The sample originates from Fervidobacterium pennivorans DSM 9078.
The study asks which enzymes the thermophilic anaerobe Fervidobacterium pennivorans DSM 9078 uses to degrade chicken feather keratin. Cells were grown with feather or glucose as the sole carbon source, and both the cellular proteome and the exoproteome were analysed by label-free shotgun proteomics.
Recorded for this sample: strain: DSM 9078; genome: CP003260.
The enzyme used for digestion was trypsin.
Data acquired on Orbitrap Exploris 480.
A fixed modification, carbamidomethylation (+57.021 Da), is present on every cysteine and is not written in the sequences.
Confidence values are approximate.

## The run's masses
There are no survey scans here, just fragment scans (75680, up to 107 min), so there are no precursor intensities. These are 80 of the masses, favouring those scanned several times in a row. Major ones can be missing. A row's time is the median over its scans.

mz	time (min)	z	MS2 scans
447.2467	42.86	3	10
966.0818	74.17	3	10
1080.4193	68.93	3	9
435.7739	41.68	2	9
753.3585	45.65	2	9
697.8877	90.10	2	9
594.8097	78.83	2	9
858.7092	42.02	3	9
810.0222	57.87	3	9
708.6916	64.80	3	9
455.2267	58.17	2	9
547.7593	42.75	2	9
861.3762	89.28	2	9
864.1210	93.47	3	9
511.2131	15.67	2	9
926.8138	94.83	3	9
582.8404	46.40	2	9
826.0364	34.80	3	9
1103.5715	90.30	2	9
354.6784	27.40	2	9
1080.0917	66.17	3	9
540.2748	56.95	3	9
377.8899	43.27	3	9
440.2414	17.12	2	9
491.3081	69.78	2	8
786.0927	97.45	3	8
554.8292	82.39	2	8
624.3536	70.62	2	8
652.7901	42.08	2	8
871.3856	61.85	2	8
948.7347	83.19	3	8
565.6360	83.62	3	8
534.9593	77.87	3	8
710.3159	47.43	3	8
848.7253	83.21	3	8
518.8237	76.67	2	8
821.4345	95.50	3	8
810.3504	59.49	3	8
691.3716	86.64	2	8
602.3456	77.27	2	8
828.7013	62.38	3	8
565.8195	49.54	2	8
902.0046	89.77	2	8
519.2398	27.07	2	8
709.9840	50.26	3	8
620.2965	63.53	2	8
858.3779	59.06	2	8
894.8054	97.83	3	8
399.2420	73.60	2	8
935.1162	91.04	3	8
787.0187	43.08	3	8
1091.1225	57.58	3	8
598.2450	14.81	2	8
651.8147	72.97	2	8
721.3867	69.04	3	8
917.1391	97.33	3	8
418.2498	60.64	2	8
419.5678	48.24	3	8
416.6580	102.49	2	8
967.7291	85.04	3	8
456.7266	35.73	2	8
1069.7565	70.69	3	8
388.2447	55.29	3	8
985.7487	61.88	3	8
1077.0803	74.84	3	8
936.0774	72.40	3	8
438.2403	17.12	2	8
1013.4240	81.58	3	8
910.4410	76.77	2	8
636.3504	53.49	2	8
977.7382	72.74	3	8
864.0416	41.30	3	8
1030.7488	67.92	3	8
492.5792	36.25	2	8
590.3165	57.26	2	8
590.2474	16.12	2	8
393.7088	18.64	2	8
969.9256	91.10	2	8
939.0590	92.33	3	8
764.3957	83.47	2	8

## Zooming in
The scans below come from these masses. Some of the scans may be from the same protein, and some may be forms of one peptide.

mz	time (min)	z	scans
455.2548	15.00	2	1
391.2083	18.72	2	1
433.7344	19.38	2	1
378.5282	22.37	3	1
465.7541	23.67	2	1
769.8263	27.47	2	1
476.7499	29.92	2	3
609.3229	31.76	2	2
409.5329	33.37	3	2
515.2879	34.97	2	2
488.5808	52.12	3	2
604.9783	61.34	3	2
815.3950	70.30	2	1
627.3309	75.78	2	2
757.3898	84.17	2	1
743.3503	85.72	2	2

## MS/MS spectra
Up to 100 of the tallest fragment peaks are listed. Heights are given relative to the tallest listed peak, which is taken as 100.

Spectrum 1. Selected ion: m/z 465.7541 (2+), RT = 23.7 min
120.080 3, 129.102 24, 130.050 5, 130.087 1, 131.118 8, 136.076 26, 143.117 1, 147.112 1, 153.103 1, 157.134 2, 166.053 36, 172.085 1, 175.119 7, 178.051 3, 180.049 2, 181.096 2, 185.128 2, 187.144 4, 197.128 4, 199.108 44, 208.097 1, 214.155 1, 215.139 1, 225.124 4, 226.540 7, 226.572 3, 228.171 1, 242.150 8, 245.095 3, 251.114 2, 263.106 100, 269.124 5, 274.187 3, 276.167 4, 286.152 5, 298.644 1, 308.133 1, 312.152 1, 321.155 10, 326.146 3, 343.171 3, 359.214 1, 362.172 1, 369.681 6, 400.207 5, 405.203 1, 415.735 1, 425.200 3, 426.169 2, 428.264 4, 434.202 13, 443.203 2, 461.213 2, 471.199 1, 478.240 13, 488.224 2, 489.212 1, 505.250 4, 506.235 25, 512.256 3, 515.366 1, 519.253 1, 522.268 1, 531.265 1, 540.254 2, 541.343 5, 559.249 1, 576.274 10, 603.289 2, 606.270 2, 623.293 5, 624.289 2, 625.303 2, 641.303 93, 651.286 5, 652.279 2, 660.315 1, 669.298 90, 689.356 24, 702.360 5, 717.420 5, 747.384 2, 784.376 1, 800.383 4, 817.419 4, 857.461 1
Leading candidate: IQIGNETR
Estimated probability: 90%
Next best: none
Annotated peaks: 175.119: y1+, 214.155: a2+, 225.124: b2-NH3+, 242.150: b2+, 276.167: y2+, 400.207: y7-H2O++, 519.253: y4+, 559.249: y5-NH3+, 576.274: y5+, 689.356: y6+, 800.383: y7-NH3+, 817.419: y7+

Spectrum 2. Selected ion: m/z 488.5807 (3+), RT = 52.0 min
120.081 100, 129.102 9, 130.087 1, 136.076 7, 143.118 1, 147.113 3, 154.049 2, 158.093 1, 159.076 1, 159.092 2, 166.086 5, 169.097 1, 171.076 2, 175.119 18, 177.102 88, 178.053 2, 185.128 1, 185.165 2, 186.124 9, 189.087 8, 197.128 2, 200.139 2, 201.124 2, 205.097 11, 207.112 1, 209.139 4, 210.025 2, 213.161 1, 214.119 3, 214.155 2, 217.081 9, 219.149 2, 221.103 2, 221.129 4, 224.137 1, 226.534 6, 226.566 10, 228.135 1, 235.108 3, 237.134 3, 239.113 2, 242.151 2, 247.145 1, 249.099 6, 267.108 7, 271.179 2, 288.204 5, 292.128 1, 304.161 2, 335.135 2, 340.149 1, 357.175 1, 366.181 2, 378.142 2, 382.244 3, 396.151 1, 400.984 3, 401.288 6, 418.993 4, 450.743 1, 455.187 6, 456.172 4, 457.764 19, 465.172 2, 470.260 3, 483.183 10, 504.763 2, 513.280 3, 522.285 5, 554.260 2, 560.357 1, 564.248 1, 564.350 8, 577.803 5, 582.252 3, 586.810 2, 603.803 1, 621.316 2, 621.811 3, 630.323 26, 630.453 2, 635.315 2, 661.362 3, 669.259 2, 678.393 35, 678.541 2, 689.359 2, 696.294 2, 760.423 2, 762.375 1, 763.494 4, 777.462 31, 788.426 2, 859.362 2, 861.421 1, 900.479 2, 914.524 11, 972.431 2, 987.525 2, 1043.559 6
Leading candidate: GFSEEHVNYLIR
Estimated probability: 99%
Next best: none
Annotated peaks: 120.081: imm. F, 136.076: imm. Y, 158.093: y1-NH3+, 175.119: y1+, 177.102: a2+, 186.124: VN-CO internal, 189.087: SE-CO internal, 205.097: b2+, 207.112: FS-CO internal, 209.139: HV-CO internal, 214.119: VN internal, 217.081: SE internal, 235.108: FS internal, 237.134: HV internal, 239.113: EH-CO internal, 249.099: EH-H2O internal, 267.108: EH internal, 271.179: y2-NH3+, 288.204: y2+, 292.128: b3+, 335.135: b6-H2O++, 378.142: EEH-H2O internal, 396.151: EEH internal, 401.288: y3+, 457.764: y7++, 483.183: SEEH internal, 513.280: y8-H2O++, 522.285: y8++, 564.350: y4+, 577.803: y9-H2O++, 586.810: y9++, 621.316: y10-H2O++, 621.811: y10-NH3++, 630.323: y10++, 661.362: y5-NH3+, 669.259: b6-H2O+, 678.393: y5+, 777.462: y6+, 914.524: y7+, 1043.559: y8+

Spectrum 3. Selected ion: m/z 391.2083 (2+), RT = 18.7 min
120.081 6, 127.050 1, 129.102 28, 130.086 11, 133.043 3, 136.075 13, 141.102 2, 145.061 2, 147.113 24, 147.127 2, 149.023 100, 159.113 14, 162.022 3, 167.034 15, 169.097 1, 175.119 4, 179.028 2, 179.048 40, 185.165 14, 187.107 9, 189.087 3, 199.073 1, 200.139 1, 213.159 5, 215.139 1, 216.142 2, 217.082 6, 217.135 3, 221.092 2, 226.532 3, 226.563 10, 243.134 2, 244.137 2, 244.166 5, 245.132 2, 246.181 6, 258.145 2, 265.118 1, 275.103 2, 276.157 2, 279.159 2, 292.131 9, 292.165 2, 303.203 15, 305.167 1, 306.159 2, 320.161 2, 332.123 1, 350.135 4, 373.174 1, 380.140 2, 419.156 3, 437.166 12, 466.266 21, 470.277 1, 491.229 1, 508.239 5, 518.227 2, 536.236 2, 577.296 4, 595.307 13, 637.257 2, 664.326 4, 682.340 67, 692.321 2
Leading candidate: VSEYGVK
Estimated probability: 99%
Next best: none
Annotated peaks: 129.102: y1-H2O+, 130.086: y1-NH3+, 136.075: imm. Y, 147.113: y1+, 159.113: a2+, 169.097: b2-H2O+, 187.107: b2+, 246.181: y2+, 303.203: y3+, 320.161: YGV internal, 332.123: EYG-H2O internal, 350.135: EYG internal, 437.166: SEYG internal, 466.266: y4+, 508.239: a5+, 518.227: b5-H2O+, 536.236: b5+, 577.296: y5-H2O+, 595.307: y5+, 664.326: y6-H2O+, 682.340: y6+

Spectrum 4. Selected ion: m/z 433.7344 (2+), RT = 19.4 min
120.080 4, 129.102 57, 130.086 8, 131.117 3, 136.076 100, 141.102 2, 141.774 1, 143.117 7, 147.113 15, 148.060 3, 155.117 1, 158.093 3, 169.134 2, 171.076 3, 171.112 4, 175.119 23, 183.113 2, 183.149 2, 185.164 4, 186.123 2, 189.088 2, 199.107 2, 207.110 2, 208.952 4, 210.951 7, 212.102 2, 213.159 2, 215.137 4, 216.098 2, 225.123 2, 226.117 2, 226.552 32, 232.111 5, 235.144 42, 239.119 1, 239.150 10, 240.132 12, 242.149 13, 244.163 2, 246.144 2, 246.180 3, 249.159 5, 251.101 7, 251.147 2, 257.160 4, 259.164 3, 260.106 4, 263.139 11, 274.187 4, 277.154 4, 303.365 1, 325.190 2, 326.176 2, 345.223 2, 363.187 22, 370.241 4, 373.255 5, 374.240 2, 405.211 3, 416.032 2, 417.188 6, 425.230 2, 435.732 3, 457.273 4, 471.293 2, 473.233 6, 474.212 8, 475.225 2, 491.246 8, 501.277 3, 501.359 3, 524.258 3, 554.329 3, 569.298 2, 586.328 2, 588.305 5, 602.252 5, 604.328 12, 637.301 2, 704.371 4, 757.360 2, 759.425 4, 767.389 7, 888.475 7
Leading candidate: VYLQKSE
Estimated probability: 75%
Next best: another sequence or form 25%
Annotated peaks: 136.076: imm. Y, 148.060: y1+, 235.144: a2+, 263.139: b2+, 363.187: y3+, 370.241: LQK internal, 405.211: YLQ internal, 457.273: LQKS internal, 473.233: y4-H2O+, 491.246: y4+, 604.328: y5+, 767.389: y6+

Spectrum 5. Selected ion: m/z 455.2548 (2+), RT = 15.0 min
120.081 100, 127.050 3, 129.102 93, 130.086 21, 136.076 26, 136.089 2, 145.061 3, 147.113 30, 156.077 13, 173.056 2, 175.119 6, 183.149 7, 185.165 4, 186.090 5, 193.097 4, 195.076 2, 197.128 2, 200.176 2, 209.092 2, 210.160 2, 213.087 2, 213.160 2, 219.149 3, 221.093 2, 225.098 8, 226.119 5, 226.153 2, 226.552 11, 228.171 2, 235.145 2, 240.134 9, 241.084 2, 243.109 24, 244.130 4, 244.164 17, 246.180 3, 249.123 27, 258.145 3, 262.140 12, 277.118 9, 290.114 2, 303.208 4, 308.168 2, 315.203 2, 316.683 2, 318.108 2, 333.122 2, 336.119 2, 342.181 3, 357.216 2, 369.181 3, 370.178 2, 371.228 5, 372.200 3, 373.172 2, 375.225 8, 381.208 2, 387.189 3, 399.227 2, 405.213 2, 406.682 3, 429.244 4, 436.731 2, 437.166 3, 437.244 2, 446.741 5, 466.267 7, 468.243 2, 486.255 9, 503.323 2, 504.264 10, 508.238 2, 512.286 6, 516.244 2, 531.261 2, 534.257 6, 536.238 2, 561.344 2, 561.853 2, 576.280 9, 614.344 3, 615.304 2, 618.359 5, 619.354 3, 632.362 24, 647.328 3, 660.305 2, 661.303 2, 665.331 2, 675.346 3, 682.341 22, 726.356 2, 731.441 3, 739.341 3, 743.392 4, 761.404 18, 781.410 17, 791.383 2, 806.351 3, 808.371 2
Against scan 3, this peptide measures about 128.09 Da heavier. The peaks in common include scan 3's y1+, y2+, y3+, y4+ and y6+. Moved by the same mass: scan 3's b2+ to 315.203 (b3+ here).
Leading candidate: KVSEYGVK
Estimated probability: 99%
Next best: none
Annotated peaks: 129.102: y1-H2O+, 130.086: y1-NH3+, 136.076: imm. Y, 147.113: y1+, 200.176: a2+, 210.160: b2-H2O+, 228.171: b2+, 246.180: y2+, 303.208: y3+, 315.203: b3+, 446.741: p-NH3++, 466.267: y4+, 682.341: y6+, 781.410: y7+
Probably co-isolated: DGYM(ox)NAPK, charge 2, m/z 456.20; its peaks: 173.056: b2+, 244.164: y2+, 336.119: b3+, 429.244: y4+, 576.280: y5+, 739.341: y6+

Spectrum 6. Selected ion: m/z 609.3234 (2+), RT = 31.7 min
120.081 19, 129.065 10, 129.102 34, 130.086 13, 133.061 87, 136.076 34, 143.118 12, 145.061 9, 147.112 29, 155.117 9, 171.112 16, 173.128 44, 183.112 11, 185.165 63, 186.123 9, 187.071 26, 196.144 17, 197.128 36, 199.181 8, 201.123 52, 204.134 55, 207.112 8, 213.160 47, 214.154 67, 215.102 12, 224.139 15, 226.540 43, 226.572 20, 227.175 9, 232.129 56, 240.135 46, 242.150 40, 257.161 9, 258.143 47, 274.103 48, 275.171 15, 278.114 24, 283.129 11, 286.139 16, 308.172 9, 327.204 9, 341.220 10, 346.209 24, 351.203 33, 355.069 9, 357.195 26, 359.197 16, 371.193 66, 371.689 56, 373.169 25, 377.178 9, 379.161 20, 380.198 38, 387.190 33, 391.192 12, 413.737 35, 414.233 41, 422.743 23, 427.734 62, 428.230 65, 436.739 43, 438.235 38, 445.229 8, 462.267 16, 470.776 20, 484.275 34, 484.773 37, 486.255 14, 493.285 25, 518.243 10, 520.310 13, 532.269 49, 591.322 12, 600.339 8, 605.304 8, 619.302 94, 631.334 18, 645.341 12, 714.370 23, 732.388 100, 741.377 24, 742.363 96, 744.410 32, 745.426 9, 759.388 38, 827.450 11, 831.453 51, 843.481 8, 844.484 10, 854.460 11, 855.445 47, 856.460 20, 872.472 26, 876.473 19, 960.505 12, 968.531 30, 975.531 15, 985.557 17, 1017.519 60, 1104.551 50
Leading candidate: LSGEVLSGEAQK
Estimated probability: 99%
Next best: none
Annotated peaks: 129.102: y1-H2O+, 130.086: y1-NH3+, 147.112: y1+, 173.128: a2+, 183.112: b2-H2O+, 201.123: b2+, 240.135: b3-H2O+, 257.161: y2-H2O+, 258.143: b3+, 274.103: SGE internal, 275.171: y2+, 286.139: GEV internal, 346.209: y3+, 373.169: SGEV internal, 387.190: b4+, 486.255: b5+, 532.269: y5+, 619.302: y6+, 714.370: y7-H2O+, 732.388: y7+, 831.453: y8+, 960.505: y9+, 1017.519: y10+, 1104.551: y11+

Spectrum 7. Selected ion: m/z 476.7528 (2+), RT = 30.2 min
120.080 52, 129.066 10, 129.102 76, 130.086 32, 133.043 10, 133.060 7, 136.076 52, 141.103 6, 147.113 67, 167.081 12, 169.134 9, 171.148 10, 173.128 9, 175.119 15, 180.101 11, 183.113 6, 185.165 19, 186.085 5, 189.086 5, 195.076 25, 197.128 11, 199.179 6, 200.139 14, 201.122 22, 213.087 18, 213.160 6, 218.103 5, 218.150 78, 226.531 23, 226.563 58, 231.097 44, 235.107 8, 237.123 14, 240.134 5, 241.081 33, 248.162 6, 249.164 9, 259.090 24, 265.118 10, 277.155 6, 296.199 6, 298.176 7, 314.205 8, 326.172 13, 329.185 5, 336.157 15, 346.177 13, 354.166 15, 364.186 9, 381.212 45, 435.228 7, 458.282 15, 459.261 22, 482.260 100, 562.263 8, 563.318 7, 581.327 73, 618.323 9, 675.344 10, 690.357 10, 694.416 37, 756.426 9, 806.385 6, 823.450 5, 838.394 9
Leading candidate: EEIVTYAK
Estimated probability: 99%
Next best: none
Annotated peaks: 129.102: y1-H2O+, 130.086: y1-NH3+, 136.076: imm. Y, 147.113: y1+, 185.165: IV-CO internal, 200.139: y2-H2O+, 201.122: y2-NH3+, 213.160: IV internal, 218.150: y2+, 231.097: a2+, 235.107: YA internal, 237.123: TY-CO internal, 241.081: b2-H2O+, 259.090: b2+, 265.118: TY internal, 296.199: IVT-H2O internal, 314.205: IVT internal, 336.157: TYA internal, 354.166: b3-H2O+, 364.186: y3-NH3+, 381.212: y3+, 482.260: y4+, 563.318: y5-H2O+, 581.327: y5+, 694.416: y6+, 806.385: b7+, 823.450: y7+

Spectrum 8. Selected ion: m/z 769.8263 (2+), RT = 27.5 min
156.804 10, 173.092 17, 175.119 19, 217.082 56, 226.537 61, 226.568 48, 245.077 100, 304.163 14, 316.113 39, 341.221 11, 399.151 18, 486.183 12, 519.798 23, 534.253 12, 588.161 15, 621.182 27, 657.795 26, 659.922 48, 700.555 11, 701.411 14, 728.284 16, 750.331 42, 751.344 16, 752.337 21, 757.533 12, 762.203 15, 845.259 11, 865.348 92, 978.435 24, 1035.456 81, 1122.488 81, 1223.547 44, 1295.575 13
Leading candidate: not identified

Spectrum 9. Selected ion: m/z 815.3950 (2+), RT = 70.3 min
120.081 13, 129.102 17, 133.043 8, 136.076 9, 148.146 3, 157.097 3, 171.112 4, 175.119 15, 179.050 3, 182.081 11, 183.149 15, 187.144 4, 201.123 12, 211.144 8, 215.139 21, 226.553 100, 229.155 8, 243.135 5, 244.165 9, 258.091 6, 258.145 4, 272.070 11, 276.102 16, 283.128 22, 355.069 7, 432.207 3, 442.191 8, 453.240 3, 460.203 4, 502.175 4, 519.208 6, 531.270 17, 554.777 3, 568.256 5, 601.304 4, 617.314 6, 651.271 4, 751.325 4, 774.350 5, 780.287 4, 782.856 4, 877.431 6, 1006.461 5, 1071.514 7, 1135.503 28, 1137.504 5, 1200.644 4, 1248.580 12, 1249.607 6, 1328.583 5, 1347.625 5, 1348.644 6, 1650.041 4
Leading candidate: KVQNM(ox)PYEEIVTY
Estimated probability: 98%
Next best: none
Annotated peaks: 136.076: imm. Y, 182.081: y1+, 211.144: b2-NH3+, 283.128: y2+, 453.240: b4-NH3+, 519.208: PYEE internal, 568.256: b9++, 617.314: b5+, 877.431: b7+, 1006.461: b8+, 1071.514: b9-CH4SO+, 1135.503: b9+, 1248.580: b10+

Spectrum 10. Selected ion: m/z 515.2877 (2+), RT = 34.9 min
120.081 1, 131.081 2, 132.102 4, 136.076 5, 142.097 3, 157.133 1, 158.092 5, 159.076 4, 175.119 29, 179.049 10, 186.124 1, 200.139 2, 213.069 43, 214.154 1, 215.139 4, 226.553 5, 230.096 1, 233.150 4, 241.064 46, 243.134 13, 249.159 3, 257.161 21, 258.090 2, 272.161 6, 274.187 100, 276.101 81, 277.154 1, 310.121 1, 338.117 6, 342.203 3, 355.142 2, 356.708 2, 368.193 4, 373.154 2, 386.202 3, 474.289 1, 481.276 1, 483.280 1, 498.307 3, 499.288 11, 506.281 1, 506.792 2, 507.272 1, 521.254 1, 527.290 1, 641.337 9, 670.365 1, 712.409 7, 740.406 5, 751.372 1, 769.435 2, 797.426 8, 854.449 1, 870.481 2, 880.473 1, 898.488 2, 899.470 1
Leading candidate: AIRGENVGTL
Estimated probability: 85%
Next best: another sequence or form 15%
Annotated peaks: 132.102: y1+, 157.133: a2+, 215.139: y2-H2O+, 233.150: y2+, 272.161: y3-H2O+, 506.281: p-H2O++, 527.290: b5+, 641.337: b6+, 712.409: a7+, 740.406: b7+, 769.435: a8+, 797.426: b8+, 880.473: b9-H2O+

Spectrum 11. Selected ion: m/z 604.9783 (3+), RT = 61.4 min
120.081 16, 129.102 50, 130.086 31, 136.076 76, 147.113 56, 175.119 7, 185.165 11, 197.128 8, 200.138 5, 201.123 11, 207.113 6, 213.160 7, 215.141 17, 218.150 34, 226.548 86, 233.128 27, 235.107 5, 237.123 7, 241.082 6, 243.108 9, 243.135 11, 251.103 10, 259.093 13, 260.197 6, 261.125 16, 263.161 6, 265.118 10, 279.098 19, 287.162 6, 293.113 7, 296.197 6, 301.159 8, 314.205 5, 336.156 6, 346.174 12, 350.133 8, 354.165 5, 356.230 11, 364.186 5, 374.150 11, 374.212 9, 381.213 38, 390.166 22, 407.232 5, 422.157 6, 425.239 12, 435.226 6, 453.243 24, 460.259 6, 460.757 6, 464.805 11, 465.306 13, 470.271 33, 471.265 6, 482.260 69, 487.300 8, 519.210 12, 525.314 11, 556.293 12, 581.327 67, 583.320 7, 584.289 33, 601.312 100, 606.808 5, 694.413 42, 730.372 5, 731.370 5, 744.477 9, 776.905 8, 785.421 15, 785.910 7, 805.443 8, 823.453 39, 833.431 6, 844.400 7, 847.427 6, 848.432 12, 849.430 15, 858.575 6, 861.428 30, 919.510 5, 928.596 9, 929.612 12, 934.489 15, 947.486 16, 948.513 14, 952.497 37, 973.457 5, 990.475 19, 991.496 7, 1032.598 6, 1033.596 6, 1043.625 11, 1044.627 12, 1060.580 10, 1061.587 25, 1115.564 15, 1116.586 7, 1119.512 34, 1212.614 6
Compared with scan 7, this peptide measures about 860.42 Da heavier. The peaks in common include that scan's y1+, y2+, y3+, y4+, y5+, y6+ and y7+. Shifted by that mass: that scan's b2+ to 1119.512 (b9+ here).
Leading candidate: KVQNMPYEEIVTYAK
Estimated probability: 99%
Next best: none
Annotated peaks: 129.102: y1-H2O+, 130.086: y1-NH3+, 136.076: imm. Y, 147.113: y1+, 185.165: IV-CO internal, 200.138: y2-H2O+, 201.123: y2-NH3+, 207.113: YA-CO internal, 213.160: IV internal, 215.141: EI-CO internal, 218.150: y2+, 233.128: PY-CO internal, 235.107: YA internal, 237.123: TY-CO internal, 241.082: EE-H2O internal, 243.108: QN internal, 243.135: EI internal, 259.093: EE internal, 261.125: PY internal, 265.118: TY internal, 293.113: YE internal, 296.197: IVT-H2O internal, 301.159: b5++, 314.205: IVT internal, 336.156: TYA internal, 356.230: b3+, 364.186: y3-NH3+, 374.150: QNM internal, 381.213: y3+, 390.166: PYE internal, 422.157: YEE internal, 435.226: VTYA internal, 453.243: b4-NH3+, 470.271: b4+, 482.260: y4+, 519.210: PYEE internal, 581.327: y5+, 584.289: b5-NH3+, 601.312: b5+, 606.808: y10++, 694.413: y6+, 805.443: y7-H2O+, 823.453: y7+, 833.431: a7+, 844.400: b7-NH3+, 861.428: b7+, 934.489: y8-H2O+, 952.497: y8+, 990.475: b8+, 1115.564: y9+, 1119.512: b9+, 1212.614: y10+

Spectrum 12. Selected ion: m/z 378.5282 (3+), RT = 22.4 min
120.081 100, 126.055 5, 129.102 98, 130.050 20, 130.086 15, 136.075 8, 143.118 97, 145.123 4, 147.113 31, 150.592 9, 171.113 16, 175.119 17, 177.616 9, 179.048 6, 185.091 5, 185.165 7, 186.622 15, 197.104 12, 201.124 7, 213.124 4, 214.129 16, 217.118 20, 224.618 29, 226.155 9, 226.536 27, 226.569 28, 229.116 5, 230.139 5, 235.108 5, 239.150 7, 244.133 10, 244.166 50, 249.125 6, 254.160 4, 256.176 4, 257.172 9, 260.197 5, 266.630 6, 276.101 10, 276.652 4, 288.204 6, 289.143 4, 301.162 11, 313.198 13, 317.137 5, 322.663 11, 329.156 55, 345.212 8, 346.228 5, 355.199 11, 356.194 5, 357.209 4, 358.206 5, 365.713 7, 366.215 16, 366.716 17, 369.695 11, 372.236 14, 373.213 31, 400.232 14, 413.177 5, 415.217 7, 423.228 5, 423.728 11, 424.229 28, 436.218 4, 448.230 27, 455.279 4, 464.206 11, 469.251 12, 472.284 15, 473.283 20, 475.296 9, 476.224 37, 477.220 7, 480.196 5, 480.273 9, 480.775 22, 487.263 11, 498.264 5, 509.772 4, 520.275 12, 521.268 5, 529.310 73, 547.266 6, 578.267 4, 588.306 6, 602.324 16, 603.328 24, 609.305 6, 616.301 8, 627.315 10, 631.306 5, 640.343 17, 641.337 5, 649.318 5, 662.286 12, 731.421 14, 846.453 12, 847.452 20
Leading candidate: GRDFEGVRPT
Estimated probability: 99%
Next best: none
Annotated peaks: 120.081: imm. F, 197.104: b2-NH3+, 214.129: b2+, 217.118: y2+, 301.162: a3+, 313.198: GVR internal, 329.156: b3+, 356.194: y3-NH3+, 373.213: y3+, 448.230: a4+, 472.284: y4+, 476.224: b4+, 529.310: y5+, 640.343: y6-H2O+, 662.286: b6+

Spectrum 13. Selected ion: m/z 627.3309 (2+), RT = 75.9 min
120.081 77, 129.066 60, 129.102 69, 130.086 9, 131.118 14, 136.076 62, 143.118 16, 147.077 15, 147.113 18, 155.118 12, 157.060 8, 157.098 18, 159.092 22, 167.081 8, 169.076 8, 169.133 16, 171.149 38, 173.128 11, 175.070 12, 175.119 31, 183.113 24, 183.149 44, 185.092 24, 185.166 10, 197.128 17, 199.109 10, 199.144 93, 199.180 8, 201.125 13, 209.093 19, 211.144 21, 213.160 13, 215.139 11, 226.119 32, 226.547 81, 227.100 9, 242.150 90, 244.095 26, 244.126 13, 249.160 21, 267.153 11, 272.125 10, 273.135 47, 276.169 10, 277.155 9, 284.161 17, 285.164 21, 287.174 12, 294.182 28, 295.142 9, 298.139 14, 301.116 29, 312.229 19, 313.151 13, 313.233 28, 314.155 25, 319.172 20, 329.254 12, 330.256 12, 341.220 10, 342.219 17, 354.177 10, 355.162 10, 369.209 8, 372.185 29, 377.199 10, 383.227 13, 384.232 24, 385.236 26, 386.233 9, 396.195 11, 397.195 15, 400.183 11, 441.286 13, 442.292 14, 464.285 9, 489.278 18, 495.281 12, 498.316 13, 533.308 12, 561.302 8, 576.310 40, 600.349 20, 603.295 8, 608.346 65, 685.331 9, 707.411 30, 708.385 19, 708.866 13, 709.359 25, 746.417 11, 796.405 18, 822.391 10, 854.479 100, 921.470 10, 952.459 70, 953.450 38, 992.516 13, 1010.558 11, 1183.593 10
Leading candidate: GADGVFVGSGIFK
Estimated probability: 99%
Next best: none
Annotated peaks: 120.081: imm. F, 129.066: b2+, 129.102: y1-H2O+, 130.086: y1-NH3+, 147.113: y1+, 244.095: b3+, 272.125: DGV internal, 276.169: y2-H2O+, 277.155: y2-NH3+, 294.182: y2+, 301.116: b4+, 372.185: a5+, 400.183: b5+, 464.285: y4+, 533.308: y5-H2O+, 608.346: y6+, 685.331: b8-H2O+, 707.411: y7+, 854.479: y8+, 1010.558: y10+

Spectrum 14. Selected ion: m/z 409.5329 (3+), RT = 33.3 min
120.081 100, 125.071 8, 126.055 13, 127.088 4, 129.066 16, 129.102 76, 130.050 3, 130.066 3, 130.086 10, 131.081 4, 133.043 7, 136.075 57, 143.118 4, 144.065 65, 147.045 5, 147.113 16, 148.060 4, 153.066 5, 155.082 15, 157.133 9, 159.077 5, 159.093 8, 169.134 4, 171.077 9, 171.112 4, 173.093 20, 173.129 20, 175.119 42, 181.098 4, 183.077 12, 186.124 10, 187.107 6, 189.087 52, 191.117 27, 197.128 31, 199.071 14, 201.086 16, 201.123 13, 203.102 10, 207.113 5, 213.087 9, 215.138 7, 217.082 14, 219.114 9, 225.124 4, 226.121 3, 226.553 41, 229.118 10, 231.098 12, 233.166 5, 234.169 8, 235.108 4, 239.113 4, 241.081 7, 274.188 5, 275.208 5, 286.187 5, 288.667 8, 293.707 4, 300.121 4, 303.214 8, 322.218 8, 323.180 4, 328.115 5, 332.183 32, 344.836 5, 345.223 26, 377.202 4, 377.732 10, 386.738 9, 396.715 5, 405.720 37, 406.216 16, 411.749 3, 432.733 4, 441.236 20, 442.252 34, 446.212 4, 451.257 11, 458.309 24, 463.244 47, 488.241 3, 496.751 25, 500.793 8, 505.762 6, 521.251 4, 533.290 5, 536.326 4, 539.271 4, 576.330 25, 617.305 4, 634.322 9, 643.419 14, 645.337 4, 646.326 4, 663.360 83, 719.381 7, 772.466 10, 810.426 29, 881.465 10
Leading candidate: DTEAFSICKR
Estimated probability: 99%
Next best: none
Annotated peaks: 120.081: imm. F, 133.043: imm. C(cam), 175.119: y1+, 189.087: a2+, 199.071: b2-H2O+, 217.082: b2+, 286.187: y2-NH3+, 288.667: y4++, 303.214: y2+, 323.180: y5-H2O++, 328.115: b3-H2O+, 332.183: y5++, 396.715: y6-H2O++, 405.720: y6++, 441.236: y7++, 446.212: y3-NH3+, 463.244: y3+, 496.751: y8-H2O++, 505.762: y8++, 576.330: y4+, 663.360: y5+, 810.426: y6+, 881.465: y7+

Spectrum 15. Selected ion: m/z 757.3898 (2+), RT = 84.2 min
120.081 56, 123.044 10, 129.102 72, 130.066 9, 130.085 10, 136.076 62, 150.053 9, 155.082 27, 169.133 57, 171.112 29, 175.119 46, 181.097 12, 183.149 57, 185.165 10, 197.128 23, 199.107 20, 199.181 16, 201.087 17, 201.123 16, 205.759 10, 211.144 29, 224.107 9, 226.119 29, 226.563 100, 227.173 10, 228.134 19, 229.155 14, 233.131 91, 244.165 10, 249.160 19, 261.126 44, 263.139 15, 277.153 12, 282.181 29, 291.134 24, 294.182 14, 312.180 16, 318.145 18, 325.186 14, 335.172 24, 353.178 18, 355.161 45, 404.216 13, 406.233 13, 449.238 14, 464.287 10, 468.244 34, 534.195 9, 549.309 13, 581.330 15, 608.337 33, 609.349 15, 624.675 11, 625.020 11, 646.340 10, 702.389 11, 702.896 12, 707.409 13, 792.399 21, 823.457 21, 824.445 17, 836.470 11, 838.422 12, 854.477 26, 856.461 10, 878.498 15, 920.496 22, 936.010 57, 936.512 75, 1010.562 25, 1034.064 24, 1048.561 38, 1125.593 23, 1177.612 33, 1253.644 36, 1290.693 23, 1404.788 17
Relative to scan 13, the neutral mass is about 260.12 Da heavier. Shared peaks include that scan's y2+, y4+, y6+, y7+, y8+ and y10+.
Leading candidate: M(ox)LGADGVFVGSGIFK
Estimated probability: 99%
Next best: none
Annotated peaks: 120.081: imm. F, 129.102: y1-H2O+, 130.085: y1-NH3+, 197.128: b2-CH4SO+, 233.131: a2+, 261.126: b2+, 277.153: y2-NH3+, 294.182: y2+, 318.145: b3+, 325.186: b4-CH4SO+, 464.287: y4+, 608.337: y6+, 707.409: y7+, 836.470: y8-H2O+, 854.477: y8+, 936.512: y9-NH3+, 1010.562: y10+, 1125.593: y11+, 1253.644: y13+

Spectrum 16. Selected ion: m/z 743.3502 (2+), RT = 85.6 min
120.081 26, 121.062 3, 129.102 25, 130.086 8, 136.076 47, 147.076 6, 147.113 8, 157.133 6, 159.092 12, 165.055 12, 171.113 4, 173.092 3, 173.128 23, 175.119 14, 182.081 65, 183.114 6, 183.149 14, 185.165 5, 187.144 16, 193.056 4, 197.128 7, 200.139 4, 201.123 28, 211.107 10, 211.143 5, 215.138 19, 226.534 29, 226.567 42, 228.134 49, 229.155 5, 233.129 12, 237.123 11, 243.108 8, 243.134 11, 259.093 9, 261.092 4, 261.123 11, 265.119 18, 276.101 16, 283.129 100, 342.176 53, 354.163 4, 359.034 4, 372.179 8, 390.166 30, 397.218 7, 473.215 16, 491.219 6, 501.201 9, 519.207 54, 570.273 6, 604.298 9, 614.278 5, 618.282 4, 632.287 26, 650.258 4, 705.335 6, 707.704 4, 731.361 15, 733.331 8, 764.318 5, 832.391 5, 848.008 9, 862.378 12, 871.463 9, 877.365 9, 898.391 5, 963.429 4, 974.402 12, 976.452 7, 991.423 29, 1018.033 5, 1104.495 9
Relative to scan 9, the neutral mass is about 144.09 Da lighter. Recurring here: that scan's y1+ and y2+. Moved by the same mass: that scan's b5+ to 473.215 (b4+ here), b7+ to 733.331 (b6+ here), b8+ to 862.378 (b7+ here), b9+ to 991.423 (b8+ here), b10+ to 1104.495 (b9+ here).
Leading candidate: VQNMPYEEIVTY
Estimated probability: 99%
Next best: none
Annotated peaks: 136.076: imm. Y, 182.081: y1+, 200.139: a2+, 211.107: b2-NH3+, 228.134: b2+, 265.119: y2-H2O+, 283.129: y2+, 342.176: b3+, 354.163: EEI-H2O internal, 372.179: EEI internal, 390.166: PYE internal, 473.215: b4+, 519.207: PYEE internal, 570.273: b5+, 632.287: PYEEI internal, 705.335: a6+, 731.361: PYEEIV internal, 733.331: b6+, 862.378: b7+, 963.429: a8+, 974.402: b8-NH3+, 991.423: b8+, 1104.495: b9+

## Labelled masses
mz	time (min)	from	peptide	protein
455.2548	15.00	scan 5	KVSEYGVK	pyrH
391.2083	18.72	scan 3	VSEYGVK	pyrH
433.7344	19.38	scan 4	VYLQKSE (uncertain)	Stage V sporulation protein S (H9UAW0), if the peptide is right
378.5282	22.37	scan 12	GRDFEGVRPT	pyrH
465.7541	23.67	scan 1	IQIGNETR	Stage V sporulation protein S (H9UAW0)
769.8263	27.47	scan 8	unknown	-
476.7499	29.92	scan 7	EEIVTYAK	pdxS
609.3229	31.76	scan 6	LSGEVLSGEAQK	pyrH
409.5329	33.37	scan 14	DTEAFSICKR	pyrH
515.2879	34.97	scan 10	AIRGENVGTL	pyrH
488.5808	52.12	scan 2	GFSEEHVNYLIR	pyrH
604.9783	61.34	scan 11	KVQNMPYEEIVTYAK	pdxS
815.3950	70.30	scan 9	KVQNM(ox)PYEEIVTY	pdxS
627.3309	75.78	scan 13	GADGVFVGSGIFK	pdxS
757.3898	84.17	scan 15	M(ox)LGADGVFVGSGIFK	pdxS
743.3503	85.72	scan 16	VQNMPYEEIVTY	pdxS

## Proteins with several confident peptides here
- Scans 2, 3, 5, 6, 10, 12 and 14: 7 peptides of Uridylate kinase (pyrH, H9UCA6). These scans cover residues 9-32, 36-43, 56-65, 192-201 and 220-229 of its 234 residues.
- Scans 7, 9, 11, 13, 15 and 16: 6 peptides of Pyridoxal 5'-phosphate synthase subunit PdxS (pdxS, H9UEX8). These scans cover residues 172-186 and 225-239 of its 291 residues.